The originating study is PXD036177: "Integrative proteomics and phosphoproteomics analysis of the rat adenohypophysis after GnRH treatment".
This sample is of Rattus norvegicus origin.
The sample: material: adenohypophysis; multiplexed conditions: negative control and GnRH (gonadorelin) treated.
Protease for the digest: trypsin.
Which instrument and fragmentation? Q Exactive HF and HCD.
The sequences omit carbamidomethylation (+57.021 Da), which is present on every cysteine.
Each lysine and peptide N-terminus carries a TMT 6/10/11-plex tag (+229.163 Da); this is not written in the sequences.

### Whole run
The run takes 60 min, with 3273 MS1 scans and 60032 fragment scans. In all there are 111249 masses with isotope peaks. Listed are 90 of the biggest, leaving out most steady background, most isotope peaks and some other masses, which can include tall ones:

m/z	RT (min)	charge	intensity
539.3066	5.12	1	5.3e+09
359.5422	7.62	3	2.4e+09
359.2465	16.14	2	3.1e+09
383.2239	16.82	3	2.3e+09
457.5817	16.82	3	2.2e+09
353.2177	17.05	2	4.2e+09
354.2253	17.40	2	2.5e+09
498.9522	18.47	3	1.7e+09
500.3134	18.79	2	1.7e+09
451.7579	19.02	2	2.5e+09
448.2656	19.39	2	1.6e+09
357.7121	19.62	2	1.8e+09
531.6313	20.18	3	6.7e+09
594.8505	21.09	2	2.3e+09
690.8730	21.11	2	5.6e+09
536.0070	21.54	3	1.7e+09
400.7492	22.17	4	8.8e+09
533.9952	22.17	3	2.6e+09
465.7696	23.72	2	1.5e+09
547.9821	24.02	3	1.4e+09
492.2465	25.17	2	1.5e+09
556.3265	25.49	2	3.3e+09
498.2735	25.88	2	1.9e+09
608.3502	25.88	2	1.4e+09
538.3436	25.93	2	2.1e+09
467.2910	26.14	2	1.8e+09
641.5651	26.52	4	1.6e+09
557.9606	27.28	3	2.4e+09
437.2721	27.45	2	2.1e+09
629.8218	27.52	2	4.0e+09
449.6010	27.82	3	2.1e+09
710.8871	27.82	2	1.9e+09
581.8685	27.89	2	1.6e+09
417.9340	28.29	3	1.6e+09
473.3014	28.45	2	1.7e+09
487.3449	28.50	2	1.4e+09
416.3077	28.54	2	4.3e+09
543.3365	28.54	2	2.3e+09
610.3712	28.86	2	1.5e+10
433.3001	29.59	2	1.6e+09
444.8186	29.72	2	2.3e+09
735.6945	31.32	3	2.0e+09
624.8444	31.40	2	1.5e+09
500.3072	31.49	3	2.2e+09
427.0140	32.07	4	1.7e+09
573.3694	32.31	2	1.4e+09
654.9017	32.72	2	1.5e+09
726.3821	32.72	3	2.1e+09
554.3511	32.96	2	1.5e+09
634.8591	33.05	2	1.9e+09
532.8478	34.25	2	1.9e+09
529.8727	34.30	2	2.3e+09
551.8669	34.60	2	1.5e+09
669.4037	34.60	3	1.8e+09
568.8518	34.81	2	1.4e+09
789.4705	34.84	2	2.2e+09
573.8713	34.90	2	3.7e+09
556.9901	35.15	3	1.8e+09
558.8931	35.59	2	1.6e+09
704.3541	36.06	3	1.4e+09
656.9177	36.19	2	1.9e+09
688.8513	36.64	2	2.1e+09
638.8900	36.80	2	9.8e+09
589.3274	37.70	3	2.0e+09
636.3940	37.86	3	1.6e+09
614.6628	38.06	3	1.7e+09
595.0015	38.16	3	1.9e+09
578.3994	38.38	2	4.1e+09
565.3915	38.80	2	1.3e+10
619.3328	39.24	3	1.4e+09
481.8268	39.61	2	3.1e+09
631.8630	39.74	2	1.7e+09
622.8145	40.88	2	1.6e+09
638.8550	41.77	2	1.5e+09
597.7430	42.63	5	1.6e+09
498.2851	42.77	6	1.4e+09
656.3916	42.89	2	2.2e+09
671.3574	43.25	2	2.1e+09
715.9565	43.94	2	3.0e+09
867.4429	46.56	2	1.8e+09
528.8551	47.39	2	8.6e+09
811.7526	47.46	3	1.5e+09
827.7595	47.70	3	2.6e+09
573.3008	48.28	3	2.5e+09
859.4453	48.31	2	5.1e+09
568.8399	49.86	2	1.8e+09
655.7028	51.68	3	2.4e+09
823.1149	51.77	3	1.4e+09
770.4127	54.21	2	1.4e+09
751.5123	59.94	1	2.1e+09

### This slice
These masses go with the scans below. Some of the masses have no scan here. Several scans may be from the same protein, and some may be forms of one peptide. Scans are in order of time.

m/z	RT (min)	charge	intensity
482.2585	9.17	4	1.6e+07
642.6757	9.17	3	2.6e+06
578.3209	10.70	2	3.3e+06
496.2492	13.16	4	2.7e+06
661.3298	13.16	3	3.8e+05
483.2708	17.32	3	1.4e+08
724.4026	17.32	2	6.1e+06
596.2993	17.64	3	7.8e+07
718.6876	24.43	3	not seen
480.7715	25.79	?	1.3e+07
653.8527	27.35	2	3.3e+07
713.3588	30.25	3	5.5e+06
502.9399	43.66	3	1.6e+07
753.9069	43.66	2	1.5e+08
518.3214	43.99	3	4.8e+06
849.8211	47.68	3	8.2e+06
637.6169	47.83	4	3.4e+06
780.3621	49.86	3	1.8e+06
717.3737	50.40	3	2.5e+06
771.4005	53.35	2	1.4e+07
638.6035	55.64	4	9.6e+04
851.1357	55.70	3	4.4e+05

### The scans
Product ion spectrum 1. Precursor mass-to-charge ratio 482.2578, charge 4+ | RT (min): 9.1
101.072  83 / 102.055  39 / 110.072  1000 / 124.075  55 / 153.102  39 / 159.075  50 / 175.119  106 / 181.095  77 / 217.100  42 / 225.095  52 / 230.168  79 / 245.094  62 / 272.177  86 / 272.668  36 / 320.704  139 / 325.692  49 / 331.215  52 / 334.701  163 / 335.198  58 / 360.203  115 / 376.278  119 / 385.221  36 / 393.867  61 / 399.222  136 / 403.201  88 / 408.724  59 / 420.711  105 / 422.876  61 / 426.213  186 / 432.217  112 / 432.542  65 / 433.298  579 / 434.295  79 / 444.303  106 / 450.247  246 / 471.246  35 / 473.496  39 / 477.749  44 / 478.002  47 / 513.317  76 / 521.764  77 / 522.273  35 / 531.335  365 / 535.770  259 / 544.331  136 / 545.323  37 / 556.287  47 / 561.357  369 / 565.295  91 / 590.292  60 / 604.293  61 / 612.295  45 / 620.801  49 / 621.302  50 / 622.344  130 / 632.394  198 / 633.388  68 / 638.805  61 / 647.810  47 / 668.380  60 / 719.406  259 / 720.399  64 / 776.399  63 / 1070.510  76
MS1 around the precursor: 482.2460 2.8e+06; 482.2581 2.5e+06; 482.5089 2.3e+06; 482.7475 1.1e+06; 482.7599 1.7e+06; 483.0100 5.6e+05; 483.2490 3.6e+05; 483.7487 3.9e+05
Ranking:
1. TISHESGEHSAQGK: 99%
From: Endomucin (Emcn, Q6AY82)
Assigned peaks: imm Q 101.072 | imm E 102.055 | imm H 110.072 | internal-SA 159.075 | y3-NH3²⁺ 272.668 | b4-H2O²⁺ 325.692 | b1 331.215 | b4²⁺ 334.701 | y1 376.278 | b5²⁺ 399.222 | b9³⁺ 403.201 | b10³⁺ 432.217 | y2 433.298 | b2 444.303 | b7²⁺ 471.246 | parent-NH3⁴⁺ 478.002 | b3 531.335 | b8²⁺ 535.770 | y3-NH3 544.331 | y9-H2O²⁺ 556.287 | y3 561.357 | y9²⁺ 565.295 | b9²⁺ 604.293 | y10-NH3²⁺ 621.302 | y4 632.394 | b10-H2O²⁺ 638.805 | b10²⁺ 647.810

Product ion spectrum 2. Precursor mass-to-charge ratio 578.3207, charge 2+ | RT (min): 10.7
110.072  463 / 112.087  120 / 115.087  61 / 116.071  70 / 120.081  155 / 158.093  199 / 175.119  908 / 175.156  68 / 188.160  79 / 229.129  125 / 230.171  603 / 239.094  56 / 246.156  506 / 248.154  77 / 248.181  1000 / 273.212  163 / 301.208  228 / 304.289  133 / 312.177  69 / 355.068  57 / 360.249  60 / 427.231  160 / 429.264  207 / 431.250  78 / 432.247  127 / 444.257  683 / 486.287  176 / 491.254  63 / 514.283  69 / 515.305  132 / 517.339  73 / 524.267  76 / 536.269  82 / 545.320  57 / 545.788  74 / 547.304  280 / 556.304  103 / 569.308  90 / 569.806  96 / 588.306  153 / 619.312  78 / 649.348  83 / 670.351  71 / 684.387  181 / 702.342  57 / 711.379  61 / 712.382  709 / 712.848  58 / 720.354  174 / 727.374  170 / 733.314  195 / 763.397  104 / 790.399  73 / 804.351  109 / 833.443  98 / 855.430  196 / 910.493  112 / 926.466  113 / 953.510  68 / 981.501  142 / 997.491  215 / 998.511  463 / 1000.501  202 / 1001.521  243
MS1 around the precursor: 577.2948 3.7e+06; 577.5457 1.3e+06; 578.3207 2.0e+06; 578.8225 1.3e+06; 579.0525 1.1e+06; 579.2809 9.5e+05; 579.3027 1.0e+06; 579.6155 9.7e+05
Ranking:
1. AQGPEPTAR: 99%
From: Codanin 1 (Cdan1, A0ABK0LK58)
Assigned peaks: imm R-NH3 112.087 | y1-NH3 158.093 | y1 175.119 | y2-NH3 229.129 | cleaved tag 230.171 | y2 246.156 | a1 273.212 | b1 301.208 | y4-NH3 427.231 | b2 429.264 | y4 444.257 | b3 486.287 | parent-NH3²⁺ 569.806 | y6 670.351 | a5 684.387 | b5 712.382 | y7 727.374 | y8 855.430

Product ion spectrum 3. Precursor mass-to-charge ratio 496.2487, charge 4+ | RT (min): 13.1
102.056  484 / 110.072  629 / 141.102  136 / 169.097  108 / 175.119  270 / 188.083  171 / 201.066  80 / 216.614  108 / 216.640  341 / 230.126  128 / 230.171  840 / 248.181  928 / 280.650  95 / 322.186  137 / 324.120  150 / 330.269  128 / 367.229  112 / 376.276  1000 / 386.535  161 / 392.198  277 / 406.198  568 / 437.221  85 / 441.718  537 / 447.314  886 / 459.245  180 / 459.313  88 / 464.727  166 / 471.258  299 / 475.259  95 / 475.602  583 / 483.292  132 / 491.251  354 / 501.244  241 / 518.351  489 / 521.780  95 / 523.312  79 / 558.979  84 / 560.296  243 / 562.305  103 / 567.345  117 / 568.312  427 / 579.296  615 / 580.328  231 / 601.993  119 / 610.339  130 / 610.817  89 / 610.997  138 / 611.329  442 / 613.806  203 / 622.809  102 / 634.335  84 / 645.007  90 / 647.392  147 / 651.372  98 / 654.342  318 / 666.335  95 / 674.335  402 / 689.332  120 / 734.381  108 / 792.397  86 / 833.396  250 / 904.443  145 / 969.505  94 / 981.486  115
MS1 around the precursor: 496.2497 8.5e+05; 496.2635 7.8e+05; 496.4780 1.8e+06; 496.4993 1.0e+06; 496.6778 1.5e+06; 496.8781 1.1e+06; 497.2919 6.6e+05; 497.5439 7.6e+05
Ranking:
1. NESGGHAVPAGSETHFR: 99%
From: BolA-like protein 1 (Bola1, A0A8I6AAH7)
Assigned peaks: imm E 102.056 | imm H 110.072 | y1 175.119 | y3²⁺ 230.126 | cleaved tag 230.171 | y4²⁺ 280.650 | y2 322.186 | b6²⁺ 406.198 | b7²⁺ 441.718 | y3 459.245 | b8²⁺ 491.251 | y9²⁺ 501.244 | b3 560.296 | b5 674.335 | y5 689.332 | y7 833.396 | y8 904.443 | b8 981.486

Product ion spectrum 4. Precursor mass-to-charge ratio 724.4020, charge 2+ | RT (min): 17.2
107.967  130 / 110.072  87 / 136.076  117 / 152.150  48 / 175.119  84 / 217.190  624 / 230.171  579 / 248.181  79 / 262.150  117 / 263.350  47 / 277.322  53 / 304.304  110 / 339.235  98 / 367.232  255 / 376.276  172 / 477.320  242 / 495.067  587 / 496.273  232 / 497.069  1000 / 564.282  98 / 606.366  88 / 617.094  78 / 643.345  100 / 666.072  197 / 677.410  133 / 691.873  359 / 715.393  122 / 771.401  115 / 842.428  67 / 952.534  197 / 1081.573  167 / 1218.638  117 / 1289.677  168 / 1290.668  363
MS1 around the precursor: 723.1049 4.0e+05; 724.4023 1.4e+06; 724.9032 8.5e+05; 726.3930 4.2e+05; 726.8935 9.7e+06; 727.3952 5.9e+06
Ranking:
1. HEFQAETK: 99%
From: Heat shock protein 75 kDa, mitochondrial (Trap1, Q5XHZ0)
Assigned peaks: imm H 110.072 | cleaved tag 230.171 | a1 339.235 | b1 367.232 | y1 376.276 | y2 477.320 | b2 496.273 | y3 606.366 | b3 643.345 | y4 677.410 | parent-H2O²⁺ 715.393 | b4 771.401 | b5 842.428 | y6 952.534 | y7 1081.573

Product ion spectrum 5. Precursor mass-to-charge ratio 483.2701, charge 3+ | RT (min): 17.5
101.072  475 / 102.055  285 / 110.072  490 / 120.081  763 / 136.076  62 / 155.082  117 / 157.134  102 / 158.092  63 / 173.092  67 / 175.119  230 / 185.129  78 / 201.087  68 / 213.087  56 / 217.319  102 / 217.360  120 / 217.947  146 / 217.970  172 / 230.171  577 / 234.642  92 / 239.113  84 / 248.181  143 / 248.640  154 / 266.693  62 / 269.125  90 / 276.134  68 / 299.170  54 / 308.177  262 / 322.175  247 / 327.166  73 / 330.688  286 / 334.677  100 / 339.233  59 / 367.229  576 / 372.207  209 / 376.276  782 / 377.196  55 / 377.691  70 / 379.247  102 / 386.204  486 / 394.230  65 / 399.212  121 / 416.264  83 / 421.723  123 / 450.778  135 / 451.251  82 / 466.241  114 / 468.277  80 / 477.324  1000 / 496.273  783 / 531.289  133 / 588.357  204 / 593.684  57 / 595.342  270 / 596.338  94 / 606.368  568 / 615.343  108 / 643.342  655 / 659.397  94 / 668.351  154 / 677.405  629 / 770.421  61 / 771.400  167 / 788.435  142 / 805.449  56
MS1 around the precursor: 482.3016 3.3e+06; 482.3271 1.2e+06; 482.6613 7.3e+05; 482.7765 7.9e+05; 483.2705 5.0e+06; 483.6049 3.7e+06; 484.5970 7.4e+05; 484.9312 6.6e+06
Same neutral mass as scan 4, in a different charge state and at about the same time. Recurring here: that scan's b1, b2, b3, b4, y1, y2, y3 and y4.
Ranking:
1. HEFQAETK: 99%
From: Heat shock protein 75 kDa, mitochondrial (Trap1, Q5XHZ0)
Assigned peaks: imm Q 101.072 | imm E 102.055 | imm H 110.072 | imm F 120.081 | internal-AE-CO 173.092 | internal-AE 201.087 | cleaved tag 230.171 | b2²⁺ 248.640 | internal-FQ 276.134 | b3²⁺ 322.175 | a1 339.233 | b1 367.229 | y1 376.276 | b4-H2O²⁺ 377.196 | b4-NH3²⁺ 377.691 | b4²⁺ 386.204 | y5-H2O²⁺ 394.230 | b5²⁺ 421.723 | a2 468.277 | y2 477.324 | b2 496.273 | y3-H2O 588.357 | y3 606.368 | a3 615.343 | b3 643.342 | y4-H2O 659.397 | y4 677.405 | b4 771.400 | y5-NH3 788.435

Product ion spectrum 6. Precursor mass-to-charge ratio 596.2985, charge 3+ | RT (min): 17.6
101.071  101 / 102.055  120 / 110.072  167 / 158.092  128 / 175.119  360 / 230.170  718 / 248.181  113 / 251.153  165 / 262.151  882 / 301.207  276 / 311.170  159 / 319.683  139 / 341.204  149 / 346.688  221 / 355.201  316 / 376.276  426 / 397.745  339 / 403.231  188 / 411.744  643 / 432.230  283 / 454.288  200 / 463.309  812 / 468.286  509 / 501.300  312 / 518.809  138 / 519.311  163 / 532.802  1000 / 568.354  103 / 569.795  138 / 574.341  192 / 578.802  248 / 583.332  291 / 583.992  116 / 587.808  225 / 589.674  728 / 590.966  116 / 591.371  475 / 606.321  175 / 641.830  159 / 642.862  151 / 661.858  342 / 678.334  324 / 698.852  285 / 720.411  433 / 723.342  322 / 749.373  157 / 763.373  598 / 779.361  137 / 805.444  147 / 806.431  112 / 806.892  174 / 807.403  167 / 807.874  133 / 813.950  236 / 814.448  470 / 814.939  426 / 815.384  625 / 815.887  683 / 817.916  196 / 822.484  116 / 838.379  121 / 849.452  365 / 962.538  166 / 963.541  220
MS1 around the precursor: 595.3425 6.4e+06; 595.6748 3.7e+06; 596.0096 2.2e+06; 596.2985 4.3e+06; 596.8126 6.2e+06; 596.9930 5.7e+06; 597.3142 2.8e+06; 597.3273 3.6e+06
Ranking:
1. SDCKDFANESR: 99%
From: Heat shock protein 75 kDa, mitochondrial (Trap1, Q5XHZ0)
Assigned peaks: imm E 102.055 | y1-NH3 158.092 | y1 175.119 | cleaved tag 230.170 | y2 262.151 | b2 432.230 | b7²⁺ 641.830 | y9²⁺ 678.334 | b8²⁺ 698.852 | y6 723.342 | b9²⁺ 763.373 | b10²⁺ 806.892
Probable co-eluting peptide: RDHALLEEQSK [z=3] - y1 376.276 | y2 463.309 | b2 501.300 | y3 591.371 | y4 720.411 | b5 822.484 | y5 849.452 | y6 962.538

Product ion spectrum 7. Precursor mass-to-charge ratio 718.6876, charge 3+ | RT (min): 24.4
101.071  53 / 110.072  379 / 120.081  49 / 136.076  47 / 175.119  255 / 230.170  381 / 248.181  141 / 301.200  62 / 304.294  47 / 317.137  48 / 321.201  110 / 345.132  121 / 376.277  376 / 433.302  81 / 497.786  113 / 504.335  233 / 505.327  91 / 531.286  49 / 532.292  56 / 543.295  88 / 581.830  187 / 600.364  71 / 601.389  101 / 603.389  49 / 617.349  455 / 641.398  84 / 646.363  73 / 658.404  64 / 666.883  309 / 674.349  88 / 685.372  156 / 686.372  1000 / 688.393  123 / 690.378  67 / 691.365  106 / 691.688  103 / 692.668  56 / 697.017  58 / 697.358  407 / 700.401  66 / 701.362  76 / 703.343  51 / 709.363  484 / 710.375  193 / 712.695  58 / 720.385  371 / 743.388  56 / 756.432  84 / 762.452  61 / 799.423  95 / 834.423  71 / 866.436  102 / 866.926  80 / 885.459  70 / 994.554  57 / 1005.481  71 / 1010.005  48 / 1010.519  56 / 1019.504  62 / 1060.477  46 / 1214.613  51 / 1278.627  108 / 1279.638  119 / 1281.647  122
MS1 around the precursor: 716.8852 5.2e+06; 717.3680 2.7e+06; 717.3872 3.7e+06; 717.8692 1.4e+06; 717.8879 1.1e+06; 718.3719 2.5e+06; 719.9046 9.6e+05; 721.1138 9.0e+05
Ranking:
1. M(+15.99)SQSQFDSLEDHQK: 90%
From: DnaJ homolog subfamily C member 25 (Dnajc25, Q5BJW9)
Assigned peaks: imm Q 101.071 | imm H 110.072 | imm F 120.081 | cleaved tag 230.170 | y3²⁺ 321.201 | y1 376.277 | y2 504.335 | y7²⁺ 543.295 | y3 641.398 | y9²⁺ 674.349 | parent-CH4SO³⁺ 697.358 | parent-H2O³⁺ 712.695 | b5-CH4SO 743.388 | y4 756.432 | y5 885.459

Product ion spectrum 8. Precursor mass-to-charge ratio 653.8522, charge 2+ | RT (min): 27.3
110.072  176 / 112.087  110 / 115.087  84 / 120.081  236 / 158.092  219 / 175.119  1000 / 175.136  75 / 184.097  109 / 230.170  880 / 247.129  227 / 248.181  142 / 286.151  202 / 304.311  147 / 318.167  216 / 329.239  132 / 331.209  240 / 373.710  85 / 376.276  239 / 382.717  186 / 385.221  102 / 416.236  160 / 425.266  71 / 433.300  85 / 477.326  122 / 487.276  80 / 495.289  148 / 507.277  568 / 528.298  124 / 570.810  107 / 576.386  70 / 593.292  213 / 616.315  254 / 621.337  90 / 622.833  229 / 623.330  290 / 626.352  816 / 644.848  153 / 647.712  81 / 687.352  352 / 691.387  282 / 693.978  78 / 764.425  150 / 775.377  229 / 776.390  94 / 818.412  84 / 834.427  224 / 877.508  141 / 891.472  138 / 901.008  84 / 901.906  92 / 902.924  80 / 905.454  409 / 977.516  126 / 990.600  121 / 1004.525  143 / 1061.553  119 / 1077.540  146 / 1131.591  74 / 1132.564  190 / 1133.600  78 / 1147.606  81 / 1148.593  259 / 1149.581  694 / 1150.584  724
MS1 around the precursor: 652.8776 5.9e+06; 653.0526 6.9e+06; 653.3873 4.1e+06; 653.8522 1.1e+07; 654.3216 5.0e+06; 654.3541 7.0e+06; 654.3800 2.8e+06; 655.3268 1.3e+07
Ranking:
1. GEAEAFAVGAR: 99%
From: Flotillin-1 (Flot1, Q9Z1E1)
Assigned peaks: imm R-NH3 112.087 | imm F 120.081 | y1-NH3 158.092 | y1 175.119 | cleaved tag 230.170 | y3-NH3 286.151 | y4-NH3 385.221 | b2 416.236 | b3 487.276 | b4 616.315 | parent-H2O²⁺ 644.848 | b5 687.352 | y7 691.387 | b6 834.427 | y9 891.472 | b7 905.454 | b8 1004.525 | b9 1061.553 | b10 1132.564

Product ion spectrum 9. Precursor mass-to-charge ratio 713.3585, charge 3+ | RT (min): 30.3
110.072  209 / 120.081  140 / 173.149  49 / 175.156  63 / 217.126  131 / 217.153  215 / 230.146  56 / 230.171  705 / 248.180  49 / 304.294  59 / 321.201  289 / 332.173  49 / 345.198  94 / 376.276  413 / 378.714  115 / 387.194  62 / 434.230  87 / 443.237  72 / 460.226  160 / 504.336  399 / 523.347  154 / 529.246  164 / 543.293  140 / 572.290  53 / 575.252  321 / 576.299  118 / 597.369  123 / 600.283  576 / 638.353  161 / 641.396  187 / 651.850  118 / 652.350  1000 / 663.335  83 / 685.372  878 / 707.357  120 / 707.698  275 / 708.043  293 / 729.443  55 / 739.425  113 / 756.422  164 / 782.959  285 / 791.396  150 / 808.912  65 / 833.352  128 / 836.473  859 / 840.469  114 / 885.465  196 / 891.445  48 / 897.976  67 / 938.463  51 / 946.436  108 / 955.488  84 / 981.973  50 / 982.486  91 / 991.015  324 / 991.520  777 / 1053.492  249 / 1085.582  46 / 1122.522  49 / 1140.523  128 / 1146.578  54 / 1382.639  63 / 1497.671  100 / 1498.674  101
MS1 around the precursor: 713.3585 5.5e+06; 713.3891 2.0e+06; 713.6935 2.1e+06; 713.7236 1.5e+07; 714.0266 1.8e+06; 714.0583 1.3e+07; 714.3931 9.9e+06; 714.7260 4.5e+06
Compared with scan 7, the neutral mass is about 15.99 Da lighter. Shared peaks include scan 7's y1, y2, y3, y3²⁺, y4, y5 and y7²⁺.
Ranking:
1. MSQSQFDSLEDHQK: 99%
From: DnaJ homolog subfamily C member 25 (Dnajc25, Q5BJW9)
Assigned peaks: imm H 110.072 | imm F 120.081 | cleaved tag 230.171 | y3²⁺ 321.201 | y1 376.276 | y4²⁺ 378.714 | y5-H2O²⁺ 434.230 | y5²⁺ 443.237 | y2 504.336 | y7²⁺ 543.293 | b3 576.299 | y3 641.396 | b4 663.335 | parent-H2O³⁺ 707.357 | parent-H2O³⁺ iso1 707.698 | y4 756.422 | b5 791.396 | y5 885.465 | b6 938.463 | b7 1053.492 | y7 1085.582 | b8-H2O 1122.522 | b8 1140.523 | b10 1382.639 | b11 1497.671 | b11 iso1 1498.674
Probable co-eluting peptide: DDDSGNIKPSEFK [z=3] - b2 460.226 | y2 523.347 | b3 575.252 | y4 739.425 | b6 833.352 | y5 836.473 | b7 946.436

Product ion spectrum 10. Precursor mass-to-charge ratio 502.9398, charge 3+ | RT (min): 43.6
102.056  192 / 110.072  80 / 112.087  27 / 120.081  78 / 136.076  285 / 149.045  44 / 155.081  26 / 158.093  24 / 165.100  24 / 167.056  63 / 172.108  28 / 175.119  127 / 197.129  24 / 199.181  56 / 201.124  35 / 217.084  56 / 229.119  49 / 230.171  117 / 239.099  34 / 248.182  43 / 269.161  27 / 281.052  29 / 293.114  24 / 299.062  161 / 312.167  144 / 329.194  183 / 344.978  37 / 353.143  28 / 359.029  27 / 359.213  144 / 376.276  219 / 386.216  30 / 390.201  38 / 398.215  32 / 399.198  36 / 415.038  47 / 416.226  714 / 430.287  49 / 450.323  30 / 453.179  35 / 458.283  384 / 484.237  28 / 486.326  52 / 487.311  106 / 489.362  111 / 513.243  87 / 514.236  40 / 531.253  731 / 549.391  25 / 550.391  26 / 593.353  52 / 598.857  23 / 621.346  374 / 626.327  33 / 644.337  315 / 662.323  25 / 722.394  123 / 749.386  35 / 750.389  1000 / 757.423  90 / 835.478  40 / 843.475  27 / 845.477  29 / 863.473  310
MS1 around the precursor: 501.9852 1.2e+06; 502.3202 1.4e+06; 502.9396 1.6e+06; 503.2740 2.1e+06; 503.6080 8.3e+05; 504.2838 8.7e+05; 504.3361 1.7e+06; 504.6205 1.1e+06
Ranking:
1. EVYELLDSPGR: 99%
From: Bifunctional phosphoribosylaminoimidazole carboxylase/phosphoribosylaminoimidazole succinocarboxamide synthetase (Paics, P51583)
Assigned peaks: imm E 102.056 | imm R-NH3 112.087 | imm Y 136.076 | internal-PG 155.081 | y1-NH3 158.093 | y3²⁺ 165.100 | y1 175.119 | internal-LD-CO 201.124 | internal-LD 229.119 | cleaved tag 230.171 | internal-YE 293.114 | y3-NH3 312.167 | y3 329.194 | b1 359.213 | y4-H2O 398.215 | y4-NH3 399.198 | y4 416.226 | a2 430.287 | b2 458.283 | y5-H2O 513.243 | y5 531.253 | a3 593.353 | b3 621.346 | y6-H2O 626.327 | y6 644.337 | a4 722.394 | b4 750.389 | y7 757.423 | a5 835.478 | b5 863.473

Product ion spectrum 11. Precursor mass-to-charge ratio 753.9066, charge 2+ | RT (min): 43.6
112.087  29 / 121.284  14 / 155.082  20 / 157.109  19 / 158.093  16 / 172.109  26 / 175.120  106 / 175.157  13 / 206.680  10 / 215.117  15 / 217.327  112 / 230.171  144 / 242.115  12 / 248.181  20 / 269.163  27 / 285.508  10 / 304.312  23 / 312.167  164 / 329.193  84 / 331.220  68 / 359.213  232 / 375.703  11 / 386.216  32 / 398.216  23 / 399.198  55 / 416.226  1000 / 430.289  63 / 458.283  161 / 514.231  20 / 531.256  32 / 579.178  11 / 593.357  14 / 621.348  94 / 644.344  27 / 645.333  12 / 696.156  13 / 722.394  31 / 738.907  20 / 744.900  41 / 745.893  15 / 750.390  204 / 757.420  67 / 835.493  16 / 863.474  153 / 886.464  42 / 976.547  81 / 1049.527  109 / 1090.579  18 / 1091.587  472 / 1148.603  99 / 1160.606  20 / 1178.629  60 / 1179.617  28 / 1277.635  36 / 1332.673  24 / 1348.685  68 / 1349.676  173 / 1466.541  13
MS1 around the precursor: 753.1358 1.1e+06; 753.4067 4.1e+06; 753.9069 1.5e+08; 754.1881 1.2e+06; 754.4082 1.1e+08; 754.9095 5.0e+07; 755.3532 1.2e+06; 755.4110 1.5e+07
The same neutral mass as scan 10, at another charge and at about the same time. The peaks in common include that scan's b4, b5, y1, y3, y4, y5, y6 and y7.
Ranking:
1. EVYELLDSPGR: 99%
From: Bifunctional phosphoribosylaminoimidazole carboxylase/phosphoribosylaminoimidazole succinocarboxamide synthetase (Paics, P51583)
Assigned peaks: imm R-NH3 112.087 | internal-PG 155.082 | y1-H2O 157.109 | y1-NH3 158.093 | y1 175.120 | y2-NH3 215.117 | cleaved tag 230.171 | internal-SPG 242.115 | y3-NH3 312.167 | y3 329.193 | a1 331.220 | b1 359.213 | y4-H2O 398.216 | y4-NH3 399.198 | y4 416.226 | a2 430.289 | b2 458.283 | y5-NH3 514.231 | y5 531.256 | a3 593.357 | b3 621.348 | y6 644.344 | a4 722.394 | parent-H2O²⁺ 744.900 | b4 750.390 | y7 757.420 | b5 863.474 | y8 886.464 | b6 976.547 | y9 1049.527 | b7 1091.587 | y10 1148.603 | b8-H2O 1160.606 | b8 1178.629

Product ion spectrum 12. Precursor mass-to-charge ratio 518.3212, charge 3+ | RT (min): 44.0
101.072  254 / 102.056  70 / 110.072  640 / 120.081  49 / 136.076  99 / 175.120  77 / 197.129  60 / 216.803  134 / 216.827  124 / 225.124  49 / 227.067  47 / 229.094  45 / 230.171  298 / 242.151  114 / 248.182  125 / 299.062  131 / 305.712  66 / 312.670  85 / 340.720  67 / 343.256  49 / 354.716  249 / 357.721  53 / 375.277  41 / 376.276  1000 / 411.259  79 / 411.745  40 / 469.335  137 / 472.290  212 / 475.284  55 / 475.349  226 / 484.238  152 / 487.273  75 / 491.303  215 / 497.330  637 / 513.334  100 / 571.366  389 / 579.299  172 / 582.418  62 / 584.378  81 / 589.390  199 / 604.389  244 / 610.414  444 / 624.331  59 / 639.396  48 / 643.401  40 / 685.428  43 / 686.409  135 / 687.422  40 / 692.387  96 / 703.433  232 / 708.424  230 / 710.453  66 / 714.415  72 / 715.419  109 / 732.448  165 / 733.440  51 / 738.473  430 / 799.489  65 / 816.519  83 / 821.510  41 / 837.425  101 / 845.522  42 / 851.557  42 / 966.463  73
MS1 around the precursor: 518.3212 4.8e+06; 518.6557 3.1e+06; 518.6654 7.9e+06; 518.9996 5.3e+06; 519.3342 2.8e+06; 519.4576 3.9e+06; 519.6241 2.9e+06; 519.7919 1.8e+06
Ranking:
1. LLDHLQLDK: 99%
From: Maspardin (Spg21, Q5XIC4)
Assigned peaks: imm Q 101.072 | imm H 110.072 | cleaved tag 230.171 | b1 343.256 | b4²⁺ 354.716 | y4-H2O²⁺ 357.721 | y1 376.276 | b5²⁺ 411.259 | b6²⁺ 475.284 | y2 491.303 | b3 571.366 | y3 604.389 | b4 708.424 | y4-NH3 715.419 | y4 732.448 | b5 821.510 | y5 845.522
Probable co-eluting peptide: GPILQLNNVK [z=3] - b3 497.330 | y3 589.390 | b4 610.414 | y4 703.433 | b5 738.473 | y5 816.519 | b6 851.557

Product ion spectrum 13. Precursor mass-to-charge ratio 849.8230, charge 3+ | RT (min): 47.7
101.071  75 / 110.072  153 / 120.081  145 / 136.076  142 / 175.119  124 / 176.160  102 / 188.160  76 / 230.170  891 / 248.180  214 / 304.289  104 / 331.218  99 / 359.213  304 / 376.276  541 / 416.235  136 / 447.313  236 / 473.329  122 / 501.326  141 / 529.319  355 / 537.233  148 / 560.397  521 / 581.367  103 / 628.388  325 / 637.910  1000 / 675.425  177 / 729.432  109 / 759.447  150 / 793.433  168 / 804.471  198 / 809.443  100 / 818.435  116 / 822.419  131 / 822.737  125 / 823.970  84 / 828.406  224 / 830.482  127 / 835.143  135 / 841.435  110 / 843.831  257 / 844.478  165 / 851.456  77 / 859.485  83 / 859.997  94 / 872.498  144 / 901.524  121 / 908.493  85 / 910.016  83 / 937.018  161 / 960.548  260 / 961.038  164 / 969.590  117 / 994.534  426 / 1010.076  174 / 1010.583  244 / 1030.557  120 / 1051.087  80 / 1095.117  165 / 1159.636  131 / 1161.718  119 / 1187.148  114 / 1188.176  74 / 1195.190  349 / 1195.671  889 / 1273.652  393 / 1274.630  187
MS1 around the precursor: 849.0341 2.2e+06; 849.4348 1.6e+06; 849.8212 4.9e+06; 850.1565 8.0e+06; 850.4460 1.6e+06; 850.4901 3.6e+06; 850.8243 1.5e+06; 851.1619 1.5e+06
Ranking:
1. EGIVTTAEQDIKEDIAK: 99%
From: Heat shock protein 75 kDa, mitochondrial (Trap1, Q5XHZ0)
Assigned peaks: imm Q 101.071 | cleaved tag 230.170 | a1 331.218 | b1 359.213 | y1 376.276 | b2 416.235 | y2 447.313 | a3 501.326 | b3 529.319 | y3 560.397 | y6²⁺ 581.367 | b4 628.388 | y7²⁺ 637.910 | y4 675.425 | b5 729.432 | y9²⁺ 759.447 | y5 804.471 | y10²⁺ 823.970 | b6 830.482 | parent-H2O³⁺ 843.831 | y11²⁺ 859.485 | b12²⁺ 872.498 | b7 901.524 | y12²⁺ 910.016 | b13²⁺ 937.018 | y13²⁺ 960.548 | b14²⁺ 994.534 | y14²⁺ 1010.076 | y14²⁺ iso1 1010.583 | b8 1030.557 | b15²⁺ 1051.087 | y16²⁺ 1095.117 | y6 1161.718 | b10 1273.652

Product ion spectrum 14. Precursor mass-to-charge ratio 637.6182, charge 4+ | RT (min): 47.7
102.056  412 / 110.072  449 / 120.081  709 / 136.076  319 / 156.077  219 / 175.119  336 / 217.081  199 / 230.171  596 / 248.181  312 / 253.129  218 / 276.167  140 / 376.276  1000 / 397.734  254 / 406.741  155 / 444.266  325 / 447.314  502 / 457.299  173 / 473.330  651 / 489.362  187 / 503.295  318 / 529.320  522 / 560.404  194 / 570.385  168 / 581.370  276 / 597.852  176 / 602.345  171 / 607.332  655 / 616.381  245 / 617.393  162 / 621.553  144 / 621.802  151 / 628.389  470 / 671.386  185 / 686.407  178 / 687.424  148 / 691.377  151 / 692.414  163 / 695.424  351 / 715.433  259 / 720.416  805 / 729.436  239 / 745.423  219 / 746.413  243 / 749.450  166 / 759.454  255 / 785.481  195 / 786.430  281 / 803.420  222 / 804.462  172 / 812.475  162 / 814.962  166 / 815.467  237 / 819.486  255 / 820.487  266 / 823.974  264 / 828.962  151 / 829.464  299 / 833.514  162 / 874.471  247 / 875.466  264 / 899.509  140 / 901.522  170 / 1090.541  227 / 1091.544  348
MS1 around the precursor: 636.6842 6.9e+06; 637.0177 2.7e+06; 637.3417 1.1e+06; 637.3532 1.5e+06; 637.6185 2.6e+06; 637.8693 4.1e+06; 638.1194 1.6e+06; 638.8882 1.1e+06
Same neutral mass as scan 13, at another charge and at about the same time. Shared peaks include scan 13's b7, y1, y2, y3, y5, y6²⁺, y9²⁺ and y10²⁺.
Ranking:
1. EGIVTTAEQDIKEDIAK: 99%
From: Heat shock protein 75 kDa, mitochondrial (Trap1, Q5XHZ0)
Assigned peaks: imm E 102.056 | cleaved tag 230.171 | y1 376.276 | y2 447.314 | b3 529.320 | y3 560.404 | y6²⁺ 581.370 | b4 628.389 | y8²⁺ 695.424 | b5 729.436 | y9²⁺ 759.454 | y5 804.462 | b6-H2O 812.475 | y10-H2O²⁺ 814.962 | y10-NH3²⁺ 815.467 | y10²⁺ 823.974 | b7 901.522

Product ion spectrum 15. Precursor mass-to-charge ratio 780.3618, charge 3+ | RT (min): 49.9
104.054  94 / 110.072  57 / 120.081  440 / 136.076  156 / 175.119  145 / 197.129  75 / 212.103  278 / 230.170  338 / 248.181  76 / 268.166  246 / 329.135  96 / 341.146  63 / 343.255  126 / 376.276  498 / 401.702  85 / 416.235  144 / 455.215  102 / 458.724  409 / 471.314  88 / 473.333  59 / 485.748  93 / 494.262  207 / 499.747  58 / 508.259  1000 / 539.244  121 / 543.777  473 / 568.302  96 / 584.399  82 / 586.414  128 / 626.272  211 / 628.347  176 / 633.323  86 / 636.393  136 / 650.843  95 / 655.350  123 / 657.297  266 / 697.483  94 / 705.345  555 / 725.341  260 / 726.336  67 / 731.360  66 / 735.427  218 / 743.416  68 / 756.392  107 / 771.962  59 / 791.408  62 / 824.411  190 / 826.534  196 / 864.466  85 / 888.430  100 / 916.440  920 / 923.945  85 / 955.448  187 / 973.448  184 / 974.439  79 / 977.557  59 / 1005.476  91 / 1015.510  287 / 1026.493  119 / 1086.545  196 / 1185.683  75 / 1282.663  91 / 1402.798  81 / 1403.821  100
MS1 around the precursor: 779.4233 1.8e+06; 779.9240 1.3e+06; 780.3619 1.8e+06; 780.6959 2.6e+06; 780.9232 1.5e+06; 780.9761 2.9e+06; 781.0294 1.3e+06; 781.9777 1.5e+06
Ranking:
1. MFFTCGPNEAMVVSGFCR: 99%
From: Flotillin-1 (Flot1, Q9Z1E1)
Assigned peaks: imm M 104.054 | imm F 120.081 | y1 175.119 | cleaved tag 230.170 | internal-PNE 341.146 | y4 539.244 | y5 626.272 | b3 655.350 | y6 725.341 | b4 756.392 | y7 824.411 | a5 888.430 | b5 916.440 | y8 955.448 | b6 973.448 | y9 1026.493

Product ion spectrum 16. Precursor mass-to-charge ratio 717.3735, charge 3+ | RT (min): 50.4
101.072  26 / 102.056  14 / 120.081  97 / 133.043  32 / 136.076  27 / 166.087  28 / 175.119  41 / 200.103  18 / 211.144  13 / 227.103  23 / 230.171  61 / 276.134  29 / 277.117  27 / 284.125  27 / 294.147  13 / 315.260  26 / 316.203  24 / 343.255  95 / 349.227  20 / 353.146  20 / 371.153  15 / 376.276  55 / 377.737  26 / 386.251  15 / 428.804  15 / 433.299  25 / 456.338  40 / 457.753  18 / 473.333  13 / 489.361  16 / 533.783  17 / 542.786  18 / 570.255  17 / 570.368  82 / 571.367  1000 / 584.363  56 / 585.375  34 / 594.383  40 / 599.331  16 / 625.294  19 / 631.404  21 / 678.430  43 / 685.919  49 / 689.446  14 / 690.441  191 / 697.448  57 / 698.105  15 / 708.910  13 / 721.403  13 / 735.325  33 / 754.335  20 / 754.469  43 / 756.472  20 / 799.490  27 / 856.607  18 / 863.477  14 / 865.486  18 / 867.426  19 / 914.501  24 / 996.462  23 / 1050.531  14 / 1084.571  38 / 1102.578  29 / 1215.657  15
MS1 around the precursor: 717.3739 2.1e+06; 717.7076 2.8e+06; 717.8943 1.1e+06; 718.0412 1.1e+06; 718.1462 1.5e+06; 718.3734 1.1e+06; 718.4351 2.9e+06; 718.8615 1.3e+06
Ranking:
1. LPSGIGCSTILSPEGSAQF: 99%
From: Bifunctional phosphoribosylaminoimidazole carboxylase/phosphoribosylaminoimidazole succinocarboxamide synthetase (Paics, P51583)
Assigned peaks: imm Q 101.072 | imm E 102.056 | imm F 120.081 | imm C(cam) 133.043 | y1 166.087 | cleaved tag 230.171 | y2-H2O 276.134 | y2-NH3 277.117 | y2 294.147 | a1 315.260 | b1 343.255 | b4 584.363 | b5 697.448 | y7 735.325 | b6 754.469 | b7 914.501 | b9-H2O 1084.571 | b9 1102.578 | b10 1215.657

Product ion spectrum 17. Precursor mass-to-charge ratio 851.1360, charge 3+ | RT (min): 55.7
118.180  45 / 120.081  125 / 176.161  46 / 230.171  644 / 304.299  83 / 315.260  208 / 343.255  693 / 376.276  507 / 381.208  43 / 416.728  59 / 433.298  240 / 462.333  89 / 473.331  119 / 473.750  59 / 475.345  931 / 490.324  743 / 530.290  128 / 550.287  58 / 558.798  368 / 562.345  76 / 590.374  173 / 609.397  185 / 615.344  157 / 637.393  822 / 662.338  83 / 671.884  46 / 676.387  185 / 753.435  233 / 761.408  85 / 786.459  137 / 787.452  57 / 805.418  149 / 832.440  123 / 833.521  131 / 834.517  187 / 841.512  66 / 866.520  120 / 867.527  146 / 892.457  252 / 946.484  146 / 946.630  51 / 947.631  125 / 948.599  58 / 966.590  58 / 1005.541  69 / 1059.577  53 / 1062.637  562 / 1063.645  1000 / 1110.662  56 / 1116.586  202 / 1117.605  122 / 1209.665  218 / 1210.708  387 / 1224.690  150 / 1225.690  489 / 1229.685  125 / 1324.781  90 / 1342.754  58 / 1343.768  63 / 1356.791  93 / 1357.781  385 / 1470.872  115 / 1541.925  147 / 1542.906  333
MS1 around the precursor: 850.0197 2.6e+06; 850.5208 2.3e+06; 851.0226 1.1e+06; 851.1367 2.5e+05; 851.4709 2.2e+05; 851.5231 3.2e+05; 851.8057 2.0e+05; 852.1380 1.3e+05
Ranking:
1. GPYDVANLGLLFGLSENEGK: 99%
From: Ribonuclease P/MRP subunit p30 (Rpp30, A0A8I6AG83)
Assigned peaks: imm F 120.081 | cleaved tag 230.171 | y1 376.276 | y2 433.298 | y3 562.345 | b4 662.338 | y4 676.387 | b5 761.408 | y5 805.418 | b6 832.440 | y6 892.457 | b7 946.484 | y7 1005.541 | b8 1059.577 | b9 1116.586 | b10 1229.685 | b11 1342.754 | b11 iso1 1343.768
Probable co-eluting peptide: LFFPVIYDVK [z=2] - y2 475.345 | b2 490.324 | y3 590.374 | b3 637.393 | y4 753.435 | y5 866.520 | y7 1062.637 | b8 1224.690

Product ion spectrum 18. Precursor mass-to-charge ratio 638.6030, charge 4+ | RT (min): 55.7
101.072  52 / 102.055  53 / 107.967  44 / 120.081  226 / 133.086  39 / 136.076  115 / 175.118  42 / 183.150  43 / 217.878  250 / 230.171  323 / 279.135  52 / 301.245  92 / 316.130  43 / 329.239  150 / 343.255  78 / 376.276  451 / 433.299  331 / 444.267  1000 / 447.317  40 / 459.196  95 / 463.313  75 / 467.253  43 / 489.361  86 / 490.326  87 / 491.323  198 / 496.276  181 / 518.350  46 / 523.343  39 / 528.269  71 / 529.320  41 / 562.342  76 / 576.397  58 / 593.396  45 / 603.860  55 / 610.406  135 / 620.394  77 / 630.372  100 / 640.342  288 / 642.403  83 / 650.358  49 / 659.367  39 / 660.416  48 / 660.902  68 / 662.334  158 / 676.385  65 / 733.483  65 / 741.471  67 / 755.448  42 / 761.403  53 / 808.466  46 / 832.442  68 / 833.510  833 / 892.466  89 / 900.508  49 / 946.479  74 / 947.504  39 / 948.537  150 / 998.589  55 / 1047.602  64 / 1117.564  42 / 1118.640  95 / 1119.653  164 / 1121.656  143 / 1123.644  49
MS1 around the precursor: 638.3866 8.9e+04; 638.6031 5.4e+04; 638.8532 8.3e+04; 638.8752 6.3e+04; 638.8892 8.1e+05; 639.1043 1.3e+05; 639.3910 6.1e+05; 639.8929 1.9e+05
The same neutral mass as scan 17, at another charge and at about the same time. The peaks in common include scan 17's b5, b6, b7, y1, y2, y3, y4 and y6.
Ranking:
1. GPYDVANLGLLFGLSENEGK: 90%
From: Ribonuclease P/MRP subunit p30 (Rpp30, A0A8I6AG83)
Assigned peaks: imm E 102.055 | imm F 120.081 | imm Y 136.076 | cleaved tag 230.171 | y1 376.276 | y2 433.299 | y3 562.342 | y4-NH3 659.367 | b4 662.334 | y4 676.385 | b5 761.403 | b6 832.442 | y6 892.466 | b7 946.479

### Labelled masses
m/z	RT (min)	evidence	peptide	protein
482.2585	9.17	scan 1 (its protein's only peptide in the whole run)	TISHESGEHSAQGK	Emcn (rests on one peptide)
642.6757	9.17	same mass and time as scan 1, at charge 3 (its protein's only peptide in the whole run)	TISHESGEHSAQGK	Emcn (rests on one peptide)
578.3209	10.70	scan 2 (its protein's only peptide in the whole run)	AQGPEPTAR	Cdan1 (rests on one peptide)
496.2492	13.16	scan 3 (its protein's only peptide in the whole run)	NESGGHAVPAGSETHFR	Bola1 (rests on one peptide)
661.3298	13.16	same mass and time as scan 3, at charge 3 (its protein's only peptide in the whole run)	NESGGHAVPAGSETHFR	Bola1 (rests on one peptide)
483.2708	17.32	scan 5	HEFQAETK	Trap1
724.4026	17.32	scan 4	HEFQAETK	Trap1
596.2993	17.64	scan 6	SDCKDFANESR	Trap1
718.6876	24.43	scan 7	M(+15.99)SQSQFDSLEDHQK	Dnajc25
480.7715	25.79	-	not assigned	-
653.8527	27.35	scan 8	GEAEAFAVGAR	Flot1
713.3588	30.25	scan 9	MSQSQFDSLEDHQK	Dnajc25
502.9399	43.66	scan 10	EVYELLDSPGR	Paics
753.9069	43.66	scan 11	EVYELLDSPGR	Paics
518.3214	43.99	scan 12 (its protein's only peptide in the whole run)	LLDHLQLDK	Spg21 (rests on one peptide)
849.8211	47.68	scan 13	EGIVTTAEQDIKEDIAK	Trap1
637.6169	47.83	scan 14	EGIVTTAEQDIKEDIAK	Trap1
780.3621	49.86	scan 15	MFFTCGPNEAMVVSGFCR	Flot1
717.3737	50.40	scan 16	LPSGIGCSTILSPEGSAQF	Paics
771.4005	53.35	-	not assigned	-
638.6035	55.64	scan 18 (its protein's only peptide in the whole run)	GPYDVANLGLLFGLSENEGK	Rpp30 (rests on one peptide)
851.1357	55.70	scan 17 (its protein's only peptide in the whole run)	GPYDVANLGLLFGLSENEGK	Rpp30 (rests on one peptide)

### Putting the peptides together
- Scans 4, 5, 6, 13 and 14: 3 peptides of Heat shock protein 75 kDa, mitochondrial (Trap1, Q5XHZ0). These scans cover residues 90-97, 261-271 and 452-468 of its 706 residues.
- Scans 8 and 15: 2 peptides of Flotillin-1 (Flot1, Q9Z1E1). These scans cover residues 1-18 and 320-330 of its 428 residues.
- Scans 10, 11 and 16: 2 peptides of Bifunctional phosphoribosylaminoimidazole carboxylase/phosphoribosylaminoimidazole succinocarboxamide synthetase (Paics, P51583). These scans cover residues 20-30 and 368-386 of its 425 residues.